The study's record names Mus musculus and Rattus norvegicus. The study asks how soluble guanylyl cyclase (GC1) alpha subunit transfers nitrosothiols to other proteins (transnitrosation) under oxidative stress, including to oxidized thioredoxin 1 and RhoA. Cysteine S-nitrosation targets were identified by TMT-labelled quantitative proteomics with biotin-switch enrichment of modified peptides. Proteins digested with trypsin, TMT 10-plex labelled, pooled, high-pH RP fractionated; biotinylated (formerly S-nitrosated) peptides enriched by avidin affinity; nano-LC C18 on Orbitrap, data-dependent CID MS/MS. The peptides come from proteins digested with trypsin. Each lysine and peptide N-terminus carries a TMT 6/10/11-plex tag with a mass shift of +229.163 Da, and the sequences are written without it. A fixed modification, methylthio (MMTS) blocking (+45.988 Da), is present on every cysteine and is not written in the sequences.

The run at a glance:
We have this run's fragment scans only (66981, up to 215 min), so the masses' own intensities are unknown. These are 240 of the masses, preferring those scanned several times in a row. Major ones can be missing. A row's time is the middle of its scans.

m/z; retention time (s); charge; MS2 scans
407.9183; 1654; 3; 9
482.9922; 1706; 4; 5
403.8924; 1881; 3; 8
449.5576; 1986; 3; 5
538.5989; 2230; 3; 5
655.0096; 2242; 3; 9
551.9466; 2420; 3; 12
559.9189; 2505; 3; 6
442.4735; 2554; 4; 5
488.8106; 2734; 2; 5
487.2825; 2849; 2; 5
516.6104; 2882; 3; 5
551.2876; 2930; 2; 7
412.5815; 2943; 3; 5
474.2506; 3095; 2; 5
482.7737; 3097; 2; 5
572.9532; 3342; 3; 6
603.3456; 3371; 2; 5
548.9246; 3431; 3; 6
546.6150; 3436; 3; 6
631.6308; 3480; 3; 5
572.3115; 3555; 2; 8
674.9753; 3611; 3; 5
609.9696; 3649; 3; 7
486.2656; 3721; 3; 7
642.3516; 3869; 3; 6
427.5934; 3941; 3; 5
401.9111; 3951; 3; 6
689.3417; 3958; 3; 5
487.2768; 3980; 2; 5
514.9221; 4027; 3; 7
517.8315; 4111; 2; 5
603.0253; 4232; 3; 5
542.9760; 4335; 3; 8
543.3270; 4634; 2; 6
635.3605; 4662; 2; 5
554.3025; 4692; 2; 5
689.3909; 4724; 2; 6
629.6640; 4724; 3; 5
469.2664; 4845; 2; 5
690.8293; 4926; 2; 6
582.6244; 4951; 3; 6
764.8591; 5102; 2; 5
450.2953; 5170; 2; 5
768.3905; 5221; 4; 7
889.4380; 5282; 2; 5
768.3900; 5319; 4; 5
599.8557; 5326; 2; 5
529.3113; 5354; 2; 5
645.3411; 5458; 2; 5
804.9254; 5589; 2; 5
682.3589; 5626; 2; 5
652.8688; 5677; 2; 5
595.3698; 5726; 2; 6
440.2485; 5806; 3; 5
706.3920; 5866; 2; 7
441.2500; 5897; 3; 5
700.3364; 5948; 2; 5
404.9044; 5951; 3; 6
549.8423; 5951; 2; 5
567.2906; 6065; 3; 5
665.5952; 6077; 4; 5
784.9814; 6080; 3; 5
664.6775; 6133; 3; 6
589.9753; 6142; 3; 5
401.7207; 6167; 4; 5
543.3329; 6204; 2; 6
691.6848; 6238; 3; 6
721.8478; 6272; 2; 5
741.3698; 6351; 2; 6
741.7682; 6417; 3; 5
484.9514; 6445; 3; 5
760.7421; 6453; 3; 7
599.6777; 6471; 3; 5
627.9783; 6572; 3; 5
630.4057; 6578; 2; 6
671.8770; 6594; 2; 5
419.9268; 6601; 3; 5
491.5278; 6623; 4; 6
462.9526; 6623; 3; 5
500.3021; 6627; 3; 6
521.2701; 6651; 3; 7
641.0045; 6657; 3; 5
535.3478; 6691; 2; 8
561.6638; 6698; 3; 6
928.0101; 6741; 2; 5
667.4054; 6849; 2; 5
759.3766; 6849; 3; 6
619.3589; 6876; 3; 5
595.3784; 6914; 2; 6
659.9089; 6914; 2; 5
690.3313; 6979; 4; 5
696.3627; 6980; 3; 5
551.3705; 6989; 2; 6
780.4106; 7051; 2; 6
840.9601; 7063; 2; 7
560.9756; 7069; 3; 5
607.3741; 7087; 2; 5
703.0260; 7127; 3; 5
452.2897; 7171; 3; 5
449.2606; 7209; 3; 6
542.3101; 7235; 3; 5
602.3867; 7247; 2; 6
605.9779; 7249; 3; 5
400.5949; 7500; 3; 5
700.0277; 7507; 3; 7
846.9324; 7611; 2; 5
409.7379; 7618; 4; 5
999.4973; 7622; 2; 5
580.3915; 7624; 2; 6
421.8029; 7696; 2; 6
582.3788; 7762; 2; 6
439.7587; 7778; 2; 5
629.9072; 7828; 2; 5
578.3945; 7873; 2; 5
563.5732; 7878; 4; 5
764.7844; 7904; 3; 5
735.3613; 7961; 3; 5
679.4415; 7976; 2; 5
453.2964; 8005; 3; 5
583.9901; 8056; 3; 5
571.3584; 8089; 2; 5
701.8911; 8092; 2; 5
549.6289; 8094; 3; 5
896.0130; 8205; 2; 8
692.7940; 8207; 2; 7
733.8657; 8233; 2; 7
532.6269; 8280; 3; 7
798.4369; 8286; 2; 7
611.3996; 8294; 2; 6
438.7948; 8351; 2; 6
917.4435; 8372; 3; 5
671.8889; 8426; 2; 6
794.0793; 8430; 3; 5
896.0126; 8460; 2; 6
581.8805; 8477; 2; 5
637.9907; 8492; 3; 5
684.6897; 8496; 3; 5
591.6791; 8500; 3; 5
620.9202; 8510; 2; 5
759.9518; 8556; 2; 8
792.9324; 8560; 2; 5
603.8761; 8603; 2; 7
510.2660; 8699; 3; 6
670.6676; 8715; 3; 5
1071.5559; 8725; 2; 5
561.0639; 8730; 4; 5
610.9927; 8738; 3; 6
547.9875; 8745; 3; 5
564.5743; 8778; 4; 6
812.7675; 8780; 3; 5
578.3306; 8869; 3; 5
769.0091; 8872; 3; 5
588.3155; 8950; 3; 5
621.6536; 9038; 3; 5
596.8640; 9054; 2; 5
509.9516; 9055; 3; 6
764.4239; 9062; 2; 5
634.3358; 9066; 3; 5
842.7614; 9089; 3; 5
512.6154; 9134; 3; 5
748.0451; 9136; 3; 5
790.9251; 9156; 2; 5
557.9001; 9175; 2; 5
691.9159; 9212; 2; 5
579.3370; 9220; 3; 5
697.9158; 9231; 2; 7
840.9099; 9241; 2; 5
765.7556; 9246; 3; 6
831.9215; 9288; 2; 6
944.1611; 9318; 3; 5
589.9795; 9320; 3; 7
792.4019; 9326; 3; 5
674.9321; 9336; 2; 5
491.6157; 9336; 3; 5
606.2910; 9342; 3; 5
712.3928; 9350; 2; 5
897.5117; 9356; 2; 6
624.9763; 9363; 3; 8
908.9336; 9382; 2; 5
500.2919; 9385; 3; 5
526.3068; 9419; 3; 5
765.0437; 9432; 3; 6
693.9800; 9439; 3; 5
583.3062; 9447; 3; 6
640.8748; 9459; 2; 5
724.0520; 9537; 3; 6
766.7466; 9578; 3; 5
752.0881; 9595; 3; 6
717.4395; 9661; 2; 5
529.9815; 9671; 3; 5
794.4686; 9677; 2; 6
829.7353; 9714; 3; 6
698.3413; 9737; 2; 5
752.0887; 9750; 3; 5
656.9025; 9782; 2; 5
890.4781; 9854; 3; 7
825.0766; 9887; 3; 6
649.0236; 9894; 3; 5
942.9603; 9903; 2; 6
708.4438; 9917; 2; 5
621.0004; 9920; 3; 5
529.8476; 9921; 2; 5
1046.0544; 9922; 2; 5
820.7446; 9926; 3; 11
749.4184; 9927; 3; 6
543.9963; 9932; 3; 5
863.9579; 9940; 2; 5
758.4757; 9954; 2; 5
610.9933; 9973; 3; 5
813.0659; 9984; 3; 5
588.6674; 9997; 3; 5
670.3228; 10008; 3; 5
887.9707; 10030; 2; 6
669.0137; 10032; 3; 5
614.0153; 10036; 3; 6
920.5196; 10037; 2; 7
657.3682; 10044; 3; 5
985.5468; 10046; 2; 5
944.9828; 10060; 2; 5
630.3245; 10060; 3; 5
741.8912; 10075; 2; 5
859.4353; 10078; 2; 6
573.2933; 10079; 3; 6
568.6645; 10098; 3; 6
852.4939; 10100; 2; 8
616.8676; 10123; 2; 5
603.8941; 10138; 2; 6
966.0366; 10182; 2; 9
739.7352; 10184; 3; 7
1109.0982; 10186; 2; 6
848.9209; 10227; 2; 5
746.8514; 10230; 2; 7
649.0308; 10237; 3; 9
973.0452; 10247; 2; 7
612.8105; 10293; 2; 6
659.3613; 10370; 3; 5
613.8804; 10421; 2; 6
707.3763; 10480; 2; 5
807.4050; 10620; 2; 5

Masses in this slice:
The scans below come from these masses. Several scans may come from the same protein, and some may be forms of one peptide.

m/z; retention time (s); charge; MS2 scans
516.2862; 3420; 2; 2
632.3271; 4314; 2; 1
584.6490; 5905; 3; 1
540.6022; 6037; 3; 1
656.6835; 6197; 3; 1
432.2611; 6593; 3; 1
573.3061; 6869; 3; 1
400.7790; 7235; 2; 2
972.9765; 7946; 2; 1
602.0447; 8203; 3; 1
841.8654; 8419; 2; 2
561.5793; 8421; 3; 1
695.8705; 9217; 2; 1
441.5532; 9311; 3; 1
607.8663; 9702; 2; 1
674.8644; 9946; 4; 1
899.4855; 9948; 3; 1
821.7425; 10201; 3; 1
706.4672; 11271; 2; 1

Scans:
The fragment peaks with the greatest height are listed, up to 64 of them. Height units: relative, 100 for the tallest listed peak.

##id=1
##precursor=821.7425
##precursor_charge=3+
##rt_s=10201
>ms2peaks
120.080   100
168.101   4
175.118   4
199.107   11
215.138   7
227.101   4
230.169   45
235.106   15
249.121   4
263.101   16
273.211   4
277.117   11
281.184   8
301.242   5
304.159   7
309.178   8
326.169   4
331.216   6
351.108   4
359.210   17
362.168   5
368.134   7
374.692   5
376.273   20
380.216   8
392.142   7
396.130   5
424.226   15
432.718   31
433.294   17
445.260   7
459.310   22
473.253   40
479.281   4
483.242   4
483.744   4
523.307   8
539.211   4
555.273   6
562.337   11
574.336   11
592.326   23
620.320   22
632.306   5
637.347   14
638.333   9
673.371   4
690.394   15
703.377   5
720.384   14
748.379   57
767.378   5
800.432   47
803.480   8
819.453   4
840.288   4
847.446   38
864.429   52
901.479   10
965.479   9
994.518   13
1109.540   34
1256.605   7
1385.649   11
Peak assignments: 376.273 y1 +K, 523.307 y2 +M[Oxidation], 638.333 y3 +D, 767.378 y4 +E, 864.429 y5 +P, 432.718 y5++, 965.479 y6 +T, 483.242 y6++, 359.210 b1 +E, 473.253 b2 +N, 620.320 b3 +F, 748.379 b4 +Q, 847.446 b5 +V, 994.518 b6 +F, 1109.540 b7 +D, 1256.605 b8 +F, 1385.649 b9 +E, 459.310 y2-CH4SO, 574.336 y3-CH4SO, 703.377 y4-CH4SO, 800.432 y5-CH4SO, 901.479 y6-CH4SO, 331.216 a1, 445.260 a2, 592.326 a3, 720.384 a4, 819.453 a5, 199.107 internal TP, 215.138 internal LT, 227.101 internal PE, 235.106 internal FD-CO, 249.121 internal FE-CO, 263.101 internal FD, 277.117 internal FE, 362.168 internal VFD, 392.142 internal DFE, 539.211 internal FDFE, 120.080 immonium F, 230.169 cleaved tag, 483.744 y6++ iso1
Call: ENFQVFDFELTPEDM[Oxidation]K (confident)
Protein: Aldo-keto reductase family 1 member C15 (Akr1c15, D3ZF77, Rattus norvegicus)

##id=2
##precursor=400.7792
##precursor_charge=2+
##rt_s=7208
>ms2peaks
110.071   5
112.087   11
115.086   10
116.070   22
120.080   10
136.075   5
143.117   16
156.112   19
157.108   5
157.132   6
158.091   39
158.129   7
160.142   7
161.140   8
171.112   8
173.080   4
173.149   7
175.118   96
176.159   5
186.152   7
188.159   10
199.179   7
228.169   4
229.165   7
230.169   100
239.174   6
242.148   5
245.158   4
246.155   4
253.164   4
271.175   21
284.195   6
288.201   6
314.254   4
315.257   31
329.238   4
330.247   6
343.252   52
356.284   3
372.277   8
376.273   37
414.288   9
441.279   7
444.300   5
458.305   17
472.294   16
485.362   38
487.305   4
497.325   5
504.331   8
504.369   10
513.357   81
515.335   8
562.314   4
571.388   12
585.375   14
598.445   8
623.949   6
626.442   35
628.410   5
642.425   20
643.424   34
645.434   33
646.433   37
Peak assignments: no ion series assigned
Call: unknown

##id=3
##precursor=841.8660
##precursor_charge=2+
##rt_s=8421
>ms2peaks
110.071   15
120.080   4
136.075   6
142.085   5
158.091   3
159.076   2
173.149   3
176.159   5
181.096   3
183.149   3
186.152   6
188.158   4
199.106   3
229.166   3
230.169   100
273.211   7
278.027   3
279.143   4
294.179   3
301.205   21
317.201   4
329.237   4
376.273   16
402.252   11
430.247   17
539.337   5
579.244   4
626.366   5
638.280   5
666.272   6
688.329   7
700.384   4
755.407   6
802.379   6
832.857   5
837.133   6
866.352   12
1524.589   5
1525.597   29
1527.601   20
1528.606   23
Peak assignments: 376.273 y1 +K, 539.337 y2 +Y, 688.329 y3 +C, 301.205 b1 +A, 430.247 b2 +E, 579.244 b3 +C, 666.272 b4 +S, 866.352 b6 +AE, 273.211 a1, 402.252 a2, 638.280 a4, 832.857 prec-H2O++, 136.075 immonium Y, 230.169 cleaved tag
Call: AECSAEECYK (confident)
Protein: NADP-dependent malic enzyme (Me1, P13697, Rattus norvegicus)

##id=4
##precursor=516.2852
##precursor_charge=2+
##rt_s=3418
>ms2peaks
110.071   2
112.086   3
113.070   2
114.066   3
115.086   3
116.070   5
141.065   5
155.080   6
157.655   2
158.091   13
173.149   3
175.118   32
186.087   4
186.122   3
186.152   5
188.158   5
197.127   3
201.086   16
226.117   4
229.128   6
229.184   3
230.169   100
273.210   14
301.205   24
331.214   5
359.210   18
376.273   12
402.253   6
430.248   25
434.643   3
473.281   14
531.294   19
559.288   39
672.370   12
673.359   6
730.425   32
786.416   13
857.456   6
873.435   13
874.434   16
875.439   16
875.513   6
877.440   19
Peak assignments: 175.118 y1 +R, 473.281 y4 +LNA, 673.359 y6 +AE, 359.210 b1 +E, 430.248 b2 +A, 559.288 b3 +E, 672.370 b4 +L, 786.416 b5 +N, 857.456 b6 +A, 158.091 y1-NH3, 229.128 y2-NH3, 331.214 a1, 402.253 a2, 531.294 a3, 112.086 immonium R-NH3, 230.169 cleaved tag
Call: EAELNAR (leaning)
Protein: Nucleobindin-1 (Nucb1, Q63083, Rattus norvegicus) (or a close relative), if the peptide is right

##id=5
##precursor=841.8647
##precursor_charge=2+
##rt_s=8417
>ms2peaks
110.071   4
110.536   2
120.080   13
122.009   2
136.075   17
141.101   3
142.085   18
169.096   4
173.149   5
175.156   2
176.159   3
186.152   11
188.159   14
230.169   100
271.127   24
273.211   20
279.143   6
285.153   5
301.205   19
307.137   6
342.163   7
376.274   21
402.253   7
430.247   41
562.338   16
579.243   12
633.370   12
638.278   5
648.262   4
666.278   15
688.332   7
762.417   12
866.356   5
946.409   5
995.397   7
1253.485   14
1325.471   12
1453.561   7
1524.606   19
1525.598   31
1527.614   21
Same precursor as scan 3 and at about the same time. Shared peaks include scan 3's b1, b2, b3, b4, b6, y1 and y3.
Peak assignments: 376.274 y1 +K, 688.332 y3 +CY, 946.409 y5 +EE, 1253.485 y8 +CSA, 301.205 b1 +A, 430.247 b2 +E, 579.243 b3 +C, 666.278 b4 +S, 866.356 b6 +AE, 995.397 b7 +E, 648.262 b4-H2O, 273.211 a1, 402.253 a2, 638.278 a4, 136.075 immonium Y, 230.169 cleaved tag
Call: AECSAEECYK (confident)
Protein: NADP-dependent malic enzyme (Me1, P13697, Rattus norvegicus)

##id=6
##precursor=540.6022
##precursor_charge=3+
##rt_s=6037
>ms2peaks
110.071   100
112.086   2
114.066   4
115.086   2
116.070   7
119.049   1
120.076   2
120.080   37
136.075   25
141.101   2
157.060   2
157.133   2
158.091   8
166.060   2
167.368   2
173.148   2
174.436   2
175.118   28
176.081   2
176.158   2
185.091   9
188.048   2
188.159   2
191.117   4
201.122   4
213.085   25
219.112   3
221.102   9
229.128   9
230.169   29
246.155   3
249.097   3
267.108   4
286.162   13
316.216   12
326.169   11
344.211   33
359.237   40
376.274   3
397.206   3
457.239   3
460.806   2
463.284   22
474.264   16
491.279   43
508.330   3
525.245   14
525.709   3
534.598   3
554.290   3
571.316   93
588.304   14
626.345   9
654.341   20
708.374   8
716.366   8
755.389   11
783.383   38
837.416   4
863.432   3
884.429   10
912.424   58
Peak assignments: 175.118 y1 +R, 246.155 y2 +A, 359.237 y3 +L, 474.264 y4 +D, 571.316 y5 +P, 286.162 y5++, 708.374 y6 +H, 837.416 y7 +E, 344.211 b1 +N, 491.279 b2 +F, 654.341 b3 +Y, 783.383 b4 +Q[Deamidated], 912.424 b5 +E, 525.245 b6++ +H, 158.091 y1-NH3, 229.128 y2-NH3, 457.239 y4-NH3, 554.290 y5-NH3, 316.216 a1, 463.284 a2, 626.345 a3, 755.389 a4, 884.429 a5, 534.598 prec-H2O+++, 185.091 internal PD-CO, 213.085 internal PD, 249.097 internal EH-H2O, 267.108 internal EH, 326.169 internal PDL, 397.206 internal PDLA, 110.071 immonium H, 112.086 immonium R-NH3, 120.080 immonium F, 136.075 immonium Y, 230.169 cleaved tag
Call: NFYQ[Deamidated]EHPDLAR (confident)
Protein: Probable ATP-dependent RNA helicase DDX5 (Ddx5, Q61656, Mus musculus)

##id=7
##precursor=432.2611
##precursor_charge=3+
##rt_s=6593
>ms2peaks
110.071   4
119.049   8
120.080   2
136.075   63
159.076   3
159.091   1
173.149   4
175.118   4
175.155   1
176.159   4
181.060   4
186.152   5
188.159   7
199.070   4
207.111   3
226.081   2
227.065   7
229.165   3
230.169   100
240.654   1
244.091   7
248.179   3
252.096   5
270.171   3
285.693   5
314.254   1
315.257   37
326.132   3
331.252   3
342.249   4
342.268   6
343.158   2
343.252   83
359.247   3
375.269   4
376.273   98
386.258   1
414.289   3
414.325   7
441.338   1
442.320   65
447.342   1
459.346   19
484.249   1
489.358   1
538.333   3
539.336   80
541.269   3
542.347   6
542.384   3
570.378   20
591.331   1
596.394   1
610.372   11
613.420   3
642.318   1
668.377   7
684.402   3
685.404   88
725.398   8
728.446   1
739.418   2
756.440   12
Peak assignments: 376.273 y1 +K, 539.336 y2 +Y, 270.171 y2++, 610.372 y3 +A, 725.398 y4 +D, 343.252 b1 +I, 442.320 b2 +V, 570.378 b3 +Q, 685.404 b4 +D, 756.440 b5 +A, 359.247 y1-NH3, 668.377 b4-NH3, 739.418 b5-NH3, 315.257 a1, 414.325 a2, 542.384 a3, 728.446 a5, 244.091 internal QD, 343.158 internal VQD, 136.075 immonium Y, 230.169 cleaved tag
Call: IVQDAYK (confident)
Protein: NADP-dependent malic enzyme (Me1, P13697, Rattus norvegicus)
Further peaks fit a co-eluting peptide: IAQITGPPDR [z=3] - 175.118 y1, 414.289 b2, 484.249 y4, 541.269 y5, 542.347 b3, 642.318 y6

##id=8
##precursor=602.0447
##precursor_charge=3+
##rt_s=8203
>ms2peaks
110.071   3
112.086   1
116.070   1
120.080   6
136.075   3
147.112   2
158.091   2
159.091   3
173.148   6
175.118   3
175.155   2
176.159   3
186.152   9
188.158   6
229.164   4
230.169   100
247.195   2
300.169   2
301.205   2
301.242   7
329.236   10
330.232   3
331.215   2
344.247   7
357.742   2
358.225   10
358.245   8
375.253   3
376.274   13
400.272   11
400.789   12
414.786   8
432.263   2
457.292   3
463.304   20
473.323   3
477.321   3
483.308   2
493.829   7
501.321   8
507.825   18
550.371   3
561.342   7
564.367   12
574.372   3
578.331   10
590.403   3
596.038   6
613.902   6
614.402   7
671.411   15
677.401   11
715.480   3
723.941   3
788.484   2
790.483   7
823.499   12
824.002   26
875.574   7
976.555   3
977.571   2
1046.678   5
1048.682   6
Peak assignments: 376.274 y1 +K, 463.304 y2 +S, 578.331 y3 +D, 677.401 y4 +V, 790.483 y5 +L, 976.555 y6 +W, 358.225 b1 +Q, 715.480 b2 +K, 358.245 b2++, 414.786 b3++ +I, 507.825 b4++ +W, 564.367 b5++ +L, 613.902 b6++ +V, 671.411 b7++ +D, 330.232 a1, 596.038 prec-H2O+++, 159.091 immonium W, 230.169 cleaved tag, 614.402 b6++ iso1
Call: QKIWLVDSK (confident)
Protein: NADP-dependent malic enzyme (Me1, P13697, Rattus norvegicus)

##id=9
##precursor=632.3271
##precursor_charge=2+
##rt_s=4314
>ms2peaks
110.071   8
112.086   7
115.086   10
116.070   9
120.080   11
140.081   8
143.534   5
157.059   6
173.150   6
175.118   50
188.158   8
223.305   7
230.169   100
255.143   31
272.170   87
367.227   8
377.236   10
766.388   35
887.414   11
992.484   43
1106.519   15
Peak assignments: 175.118 y1 +R, 272.170 y2 +P, 887.414 y8, 377.236 b1 +F, 766.388 b5, 992.484 b7 +PE, 255.143 y2-NH3, 112.086 immonium R-NH3, 120.080 immonium F, 230.169 cleaved tag
Call: FSSSQPEPR (confident)
Protein: Serine/threonine-protein kinase Chk1 (Chek1, Q91ZN7, Rattus norvegicus)

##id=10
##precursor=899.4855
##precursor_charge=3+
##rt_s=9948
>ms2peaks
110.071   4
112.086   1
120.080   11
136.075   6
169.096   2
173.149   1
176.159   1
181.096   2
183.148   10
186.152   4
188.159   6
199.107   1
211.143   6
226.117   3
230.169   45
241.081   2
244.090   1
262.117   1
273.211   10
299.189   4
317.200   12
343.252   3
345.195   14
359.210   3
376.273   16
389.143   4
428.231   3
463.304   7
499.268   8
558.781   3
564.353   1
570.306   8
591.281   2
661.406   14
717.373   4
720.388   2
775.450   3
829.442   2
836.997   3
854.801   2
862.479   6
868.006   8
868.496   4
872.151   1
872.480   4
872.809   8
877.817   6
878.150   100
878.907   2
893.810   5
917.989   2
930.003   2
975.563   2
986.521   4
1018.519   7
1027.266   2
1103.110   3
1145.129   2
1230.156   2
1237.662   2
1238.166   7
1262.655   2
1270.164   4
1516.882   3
Peak assignments: 376.273 y1 +K, 463.304 y2 +S, 564.353 y3 +T, 661.406 y4 +P, 775.450 y5 +N, 862.479 y6 +S, 975.563 y7 +L, 1516.882 y12, 836.997 y13++ +R, 1103.110 y18++, 345.195 b1 +D, 917.989 b14++, 1018.519 b16++ +SN, 428.231 b2-CH4SO, 499.268 b3-CH4SO, 570.306 b4-CH4SO, 717.373 b5-CH4SO, 317.200 a1, 878.150 prec-CH4SO+++, 893.810 prec-NH3+++, 112.086 immonium R-NH3, 120.080 immonium F, 230.169 cleaved tag
Call: DM[Oxidation]AAFNERPIIFALSNPTSK (confident)
Protein: NADP-dependent malic enzyme (Me1, P13697, Rattus norvegicus)

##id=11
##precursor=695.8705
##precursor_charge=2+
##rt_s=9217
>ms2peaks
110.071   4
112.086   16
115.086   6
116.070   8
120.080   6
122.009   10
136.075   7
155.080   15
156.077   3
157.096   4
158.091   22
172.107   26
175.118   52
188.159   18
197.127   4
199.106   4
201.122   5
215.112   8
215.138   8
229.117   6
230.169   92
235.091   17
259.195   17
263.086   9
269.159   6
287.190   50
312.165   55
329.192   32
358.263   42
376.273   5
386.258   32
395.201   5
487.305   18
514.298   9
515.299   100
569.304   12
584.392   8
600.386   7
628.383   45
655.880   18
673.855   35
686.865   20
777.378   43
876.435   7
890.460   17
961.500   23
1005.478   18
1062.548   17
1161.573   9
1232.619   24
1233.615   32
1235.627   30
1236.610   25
Peak assignments: 175.118 y1 +R, 329.192 y3 +PG, 876.435 y8, 1005.478 y9 +E, 287.190 b1 +G, 386.258 b2 +V, 515.299 b3 +E, 628.383 b4 +I, 777.378 b5 +C, 890.460 b6 +I, 961.500 b7 +A, 1062.548 b8 +T, 158.091 y1-NH3, 215.112 y2-NH3, 312.165 y3-NH3, 259.195 a1, 358.263 a2, 487.305 a3, 600.386 a4, 686.865 prec-H2O++, 155.080 internal PG, 199.106 internal TP, 201.122 internal VE-CO, 229.117 internal VE, 235.091 internal IC-CO, 263.086 internal IC, 112.086 immonium R-NH3, 230.169 cleaved tag
Call: GVEICIATPGR (confident)
Protein: Probable ATP-dependent RNA helicase DDX5 (Ddx5, Q61656, Mus musculus) (or a close relative)

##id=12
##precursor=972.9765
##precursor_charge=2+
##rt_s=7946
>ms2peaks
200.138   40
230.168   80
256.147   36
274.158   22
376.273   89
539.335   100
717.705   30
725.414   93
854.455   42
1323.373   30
Peak assignments: no ion series assigned
Call: no reliable match

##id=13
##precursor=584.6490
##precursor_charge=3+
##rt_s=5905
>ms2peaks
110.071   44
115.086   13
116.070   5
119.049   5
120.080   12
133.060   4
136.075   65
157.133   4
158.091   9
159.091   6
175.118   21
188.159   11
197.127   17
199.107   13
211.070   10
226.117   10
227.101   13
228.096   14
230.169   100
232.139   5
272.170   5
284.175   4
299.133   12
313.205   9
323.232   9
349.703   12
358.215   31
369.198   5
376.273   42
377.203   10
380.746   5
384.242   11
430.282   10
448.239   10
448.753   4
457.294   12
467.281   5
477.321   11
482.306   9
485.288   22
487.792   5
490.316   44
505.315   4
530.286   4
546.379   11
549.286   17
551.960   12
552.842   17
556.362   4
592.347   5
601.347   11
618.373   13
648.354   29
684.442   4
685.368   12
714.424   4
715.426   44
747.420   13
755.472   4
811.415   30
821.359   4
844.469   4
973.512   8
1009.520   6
Peak assignments: 376.273 y1 +K, 490.316 y2 +N, 618.373 y3 +Q, 715.426 y4 +P, 358.215 y4++, 844.469 y5 +E, 377.203 b1 +M[Oxidation], 448.239 b2 +A, 549.286 b3 +T, 648.354 b4 +V, 811.415 b5 +Y, 601.347 y3-NH3, 349.703 y4-NH3++, 384.242 b2-CH4SO, 485.288 b3-CH4SO, 747.420 b5-CH4SO, 973.512 b7-CH4SO, 136.075 immonium Y, 230.169 cleaved tag
Call: M[Oxidation]ATVYPEPQNK (confident)
Protein: NADP-dependent malic enzyme (Me1, P13697, Rattus norvegicus)

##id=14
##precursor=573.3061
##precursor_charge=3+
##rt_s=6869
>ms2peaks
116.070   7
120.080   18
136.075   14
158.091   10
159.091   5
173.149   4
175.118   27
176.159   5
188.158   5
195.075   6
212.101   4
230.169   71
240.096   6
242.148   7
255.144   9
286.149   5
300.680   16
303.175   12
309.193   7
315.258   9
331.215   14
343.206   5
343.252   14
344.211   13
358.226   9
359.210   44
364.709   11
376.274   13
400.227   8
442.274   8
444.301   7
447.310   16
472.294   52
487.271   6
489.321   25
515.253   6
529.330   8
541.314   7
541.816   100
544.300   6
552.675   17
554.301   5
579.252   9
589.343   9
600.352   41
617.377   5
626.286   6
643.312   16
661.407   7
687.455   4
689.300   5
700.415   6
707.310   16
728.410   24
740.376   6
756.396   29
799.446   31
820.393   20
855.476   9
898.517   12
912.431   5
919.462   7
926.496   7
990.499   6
Peak assignments: 175.118 y1 +R, 303.175 y2 +Q, 579.252 y4 +M[Oxidation]E, 707.310 y5 +Q, 820.393 y6 +L, 919.462 y7 +V, 990.499 y8 +A, 359.210 b1 +E, 472.294 b2 +L, 600.352 b3 +Q, 728.410 b4 +Q, 799.446 b5 +A, 898.517 b6 +V, 158.091 y1-NH3, 286.149 y2-NH3, 515.253 y4-CH4SO, 643.312 y5-CH4SO, 689.300 y5-H2O, 756.396 y6-CH4SO, 926.496 y8-CH4SO, 331.215 a1, 444.301 a2, 700.415 a4, 230.169 cleaved tag
Call: ELQQAVLQM[Oxidation]EQR (confident)
Protein: Nucleobindin-1 (Nucb1, Q63083, Rattus norvegicus)

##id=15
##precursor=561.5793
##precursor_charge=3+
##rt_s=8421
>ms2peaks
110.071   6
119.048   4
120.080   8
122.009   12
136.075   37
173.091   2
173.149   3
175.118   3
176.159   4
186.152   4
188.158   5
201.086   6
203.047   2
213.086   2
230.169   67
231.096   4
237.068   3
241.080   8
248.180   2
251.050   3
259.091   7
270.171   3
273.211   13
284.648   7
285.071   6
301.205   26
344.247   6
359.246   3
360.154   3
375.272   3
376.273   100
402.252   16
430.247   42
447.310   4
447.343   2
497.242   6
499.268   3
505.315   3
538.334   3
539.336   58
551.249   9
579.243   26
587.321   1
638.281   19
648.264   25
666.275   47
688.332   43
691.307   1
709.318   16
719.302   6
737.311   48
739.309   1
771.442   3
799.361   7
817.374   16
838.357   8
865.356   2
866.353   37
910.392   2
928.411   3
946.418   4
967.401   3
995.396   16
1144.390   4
The same neutral mass as scan 5, at another charge and at about the same time. Recurring here: that scan's b2, b3, b4, b6, b7, y1, y3 and y5.
Peak assignments: 376.273 y1 +K, 539.336 y2 +Y, 270.171 y2++, 688.332 y3 +C, 817.374 y4 +E, 946.418 y5 +E, 301.205 b1 +A, 430.247 b2 +E, 579.243 b3 +C, 666.275 b4 +S, 737.311 b5 +A, 866.353 b6 +E, 995.396 b7 +E, 1144.390 b8 +C, 359.246 y1-NH3, 799.361 y4-H2O, 928.411 y5-H2O, 648.264 b4-H2O, 719.302 b5-H2O, 273.211 a1, 402.252 a2, 551.249 a3, 638.281 a4, 709.318 a5, 838.357 a6, 967.401 a7, 173.091 internal AE-CO, 201.086 internal AE, 231.096 internal EE-CO, 241.080 internal EE-H2O, 259.091 internal EE, 136.075 immonium Y, 230.169 cleaved tag
Call: AECSAEECYK (confident)
Protein: NADP-dependent malic enzyme (Me1, P13697, Rattus norvegicus)

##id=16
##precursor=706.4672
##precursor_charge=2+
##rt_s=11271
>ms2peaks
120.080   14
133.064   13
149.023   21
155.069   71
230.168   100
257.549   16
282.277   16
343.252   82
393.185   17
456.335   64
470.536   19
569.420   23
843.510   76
Peak assignments: no ion series assigned
Call: unassigned

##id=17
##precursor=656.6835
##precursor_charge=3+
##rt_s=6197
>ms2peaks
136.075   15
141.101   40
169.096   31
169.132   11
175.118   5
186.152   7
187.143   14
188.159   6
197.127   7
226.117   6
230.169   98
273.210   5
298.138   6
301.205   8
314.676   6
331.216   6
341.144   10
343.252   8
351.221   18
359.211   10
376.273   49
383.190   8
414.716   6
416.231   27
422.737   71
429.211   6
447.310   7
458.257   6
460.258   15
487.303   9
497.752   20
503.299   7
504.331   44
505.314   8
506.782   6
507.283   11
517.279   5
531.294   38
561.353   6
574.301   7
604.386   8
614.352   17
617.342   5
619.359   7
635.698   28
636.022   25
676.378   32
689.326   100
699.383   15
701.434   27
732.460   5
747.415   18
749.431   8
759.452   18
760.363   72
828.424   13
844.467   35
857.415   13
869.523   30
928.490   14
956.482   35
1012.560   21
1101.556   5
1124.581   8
Peak assignments: 376.273 y1 +K, 504.331 y2 +Q, 619.359 y3 +D, 676.378 y4 +G, 747.415 y5 +A, 844.467 y6 +P, 422.737 y6++, 458.257 y7++ +A, 1012.560 y8 +P, 506.782 y8++, 301.205 b1 +A, 416.231 b2 +D, 517.279 b3 +T, 574.301 b4 +G, 689.326 b5 +D, 760.363 b6 +A, 857.415 b7 +P, 956.482 b8 +V, 1124.581 b10 +PA, 487.303 y2-NH3, 273.210 a1, 928.490 a8, 141.101 internal AP-CO, 169.096 internal AP, 169.132 internal PV-CO, 197.127 internal PV, 226.117 internal PAG, 341.144 internal GDAP, 383.190 internal DAPV, 230.169 cleaved tag
Call: ADTGDAPVPAPAGDQK (confident)
Protein: Nucleobindin-1 (Nucb1, Q63083, Rattus norvegicus)

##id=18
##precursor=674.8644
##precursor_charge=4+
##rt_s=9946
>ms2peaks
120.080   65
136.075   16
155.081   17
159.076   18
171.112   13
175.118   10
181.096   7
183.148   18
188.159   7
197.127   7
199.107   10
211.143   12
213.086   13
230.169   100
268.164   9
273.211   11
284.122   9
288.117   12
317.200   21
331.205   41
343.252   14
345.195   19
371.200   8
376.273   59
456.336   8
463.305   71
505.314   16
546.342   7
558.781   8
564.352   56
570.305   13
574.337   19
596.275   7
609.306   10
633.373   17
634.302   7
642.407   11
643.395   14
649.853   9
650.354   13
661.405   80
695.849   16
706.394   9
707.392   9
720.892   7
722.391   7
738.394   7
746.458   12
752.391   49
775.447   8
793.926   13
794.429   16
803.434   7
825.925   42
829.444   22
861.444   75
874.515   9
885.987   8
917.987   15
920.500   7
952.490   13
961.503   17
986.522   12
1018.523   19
The same neutral mass as scan 10, in a different charge state and at about the same time. The peaks in common include scan 10's b1, b14++, b16++, y1, y2, y3, y4 and y5.
Peak assignments: 376.273 y1 +K, 463.305 y2 +S, 564.352 y3 +T, 661.405 y4 +P, 331.205 y4++, 775.447 y5 +N, 345.195 b1 +D, 634.302 b4 +M[Oxidation]AA, 695.849 b10++, 752.391 b11++ +I, 825.925 b12++ +F, 861.444 b13++ +A, 917.987 b14++ +L, 961.503 b15++ +S, 1018.523 b16++ +N, 546.342 y3-H2O, 643.395 y4-H2O, 570.305 b4-CH4SO, 952.490 b15-H2O++, 317.200 a1, 171.112 internal PT-CO, 181.096 internal PT-H2O, 183.148 internal PI-CO, 199.107 internal PT, 211.143 internal PI, 120.080 immonium F, 230.169 cleaved tag
Call: DM[Oxidation]AAFNERPIIFALSNPTSK (confident)
Protein: NADP-dependent malic enzyme (Me1, P13697, Rattus norvegicus)

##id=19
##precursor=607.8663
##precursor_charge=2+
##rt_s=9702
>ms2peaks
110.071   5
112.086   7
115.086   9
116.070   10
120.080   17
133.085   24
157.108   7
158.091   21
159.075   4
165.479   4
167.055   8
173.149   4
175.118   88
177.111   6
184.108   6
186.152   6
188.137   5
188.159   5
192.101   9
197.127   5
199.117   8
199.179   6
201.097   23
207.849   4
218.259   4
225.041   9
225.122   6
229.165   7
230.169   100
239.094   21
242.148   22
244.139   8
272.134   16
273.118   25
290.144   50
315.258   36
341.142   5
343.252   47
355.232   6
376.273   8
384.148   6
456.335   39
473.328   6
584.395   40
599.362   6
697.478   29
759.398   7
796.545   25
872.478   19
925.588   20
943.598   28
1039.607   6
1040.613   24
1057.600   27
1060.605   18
Peak assignments: 175.118 y1 +R, 290.144 y2 +D, 759.398 y6, 872.478 y7 +L, 343.252 b1 +L, 456.335 b2 +L, 584.395 b3 +Q, 697.478 b4 +L, 796.545 b5 +V, 925.588 b6 +E, 1040.613 b7 +D, 157.108 y1-H2O, 158.091 y1-NH3, 272.134 y2-H2O, 273.118 y2-NH3, 315.258 a1, 242.148 internal LQ, 355.232 internal LQL, 112.086 immonium R-NH3, 230.169 cleaved tag
Call: LLQLVEDR (confident)
Protein: Probable ATP-dependent RNA helicase DDX5 (Ddx5, Q61656, Mus musculus)

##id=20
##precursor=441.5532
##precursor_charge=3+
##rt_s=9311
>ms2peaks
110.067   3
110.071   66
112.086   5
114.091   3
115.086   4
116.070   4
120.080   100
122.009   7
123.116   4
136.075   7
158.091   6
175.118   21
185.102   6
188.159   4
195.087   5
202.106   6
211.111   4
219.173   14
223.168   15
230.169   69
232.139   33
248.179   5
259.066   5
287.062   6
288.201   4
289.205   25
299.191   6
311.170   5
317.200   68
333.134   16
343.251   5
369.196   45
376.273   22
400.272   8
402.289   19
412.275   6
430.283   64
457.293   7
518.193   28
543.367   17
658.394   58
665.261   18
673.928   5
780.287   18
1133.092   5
Peak assignments: 175.118 y1 +R, 232.139 y2 +G, 369.196 y3 +H, 185.102 y3++, 518.193 y4 +C, 665.261 y5 +F, 333.134 y5++, 780.287 y6 +D, 317.200 b1 +S, 430.283 b2 +L, 543.367 b3 +I, 658.394 b4 +D, 158.091 y1-NH3, 412.275 b2-H2O, 289.205 a1, 402.289 a2, 195.087 internal HG, 259.066 internal CH-CO, 287.062 internal CH, 110.071 immonium H, 112.086 immonium R-NH3, 120.080 immonium F, 230.169 cleaved tag
Call: SLIDFCHGR (confident)
Protein: 1,5-anhydro-D-fructose reductase (Akr1e2, Q5U1Y4, Rattus norvegicus)

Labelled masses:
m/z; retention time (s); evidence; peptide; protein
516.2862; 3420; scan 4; EAELNAR (uncertain); Nucb1 (or a close relative), if the peptide is right
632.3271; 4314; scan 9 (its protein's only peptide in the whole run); FSSSQPEPR; Chek1 (rests on one peptide)
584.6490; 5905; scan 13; M[Oxidation]ATVYPEPQNK; Me1
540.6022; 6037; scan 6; NFYQ[Deamidated]EHPDLAR; Ddx5
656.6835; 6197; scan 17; ADTGDAPVPAPAGDQK; Nucb1
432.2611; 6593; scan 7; IVQDAYK; Me1
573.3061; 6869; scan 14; ELQQAVLQM[Oxidation]EQR; Nucb1
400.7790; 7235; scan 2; unlabelled; -
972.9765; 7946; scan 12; unlabelled; -
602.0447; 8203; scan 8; QKIWLVDSK; Me1
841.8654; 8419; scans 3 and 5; AECSAEECYK; Me1
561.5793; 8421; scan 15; AECSAEECYK; Me1
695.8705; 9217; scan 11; GVEICIATPGR; Ddx5 (or a close relative)
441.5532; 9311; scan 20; SLIDFCHGR; Akr1e2
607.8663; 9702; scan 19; LLQLVEDR; Ddx5
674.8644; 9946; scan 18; DM[Oxidation]AAFNERPIIFALSNPTSK; Me1
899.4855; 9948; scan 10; DM[Oxidation]AAFNERPIIFALSNPTSK; Me1
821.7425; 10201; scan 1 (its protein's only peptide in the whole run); ENFQVFDFELTPEDM[Oxidation]K; Akr1c15 (rests on one peptide)
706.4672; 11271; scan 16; unlabelled; -

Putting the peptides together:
- Scans 3, 5, 7, 8, 10, 13, 15 and 18: 5 peptides of NADP-dependent malic enzyme (Me1, P13697, Rattus norvegicus). These scans cover residues 329-337, 393-422, 517-523 and 526-536 of its 572 residues.
- Scans 6, 11 and 19: 3 peptides of Probable ATP-dependent RNA helicase DDX5 (Ddx5, Q61656, Mus musculus). These scans cover residues 57-67, 217-227 and 471-478 of its 614 residues. 1 of the peptides could also come from a close relative.
- Scans 14 and 17: 2 peptides of Nucleobindin-1 (Nucb1, Q63083, Rattus norvegicus). These scans cover residues 387-398 and 420-435 of its 459 residues. Scan 4 may belong here too.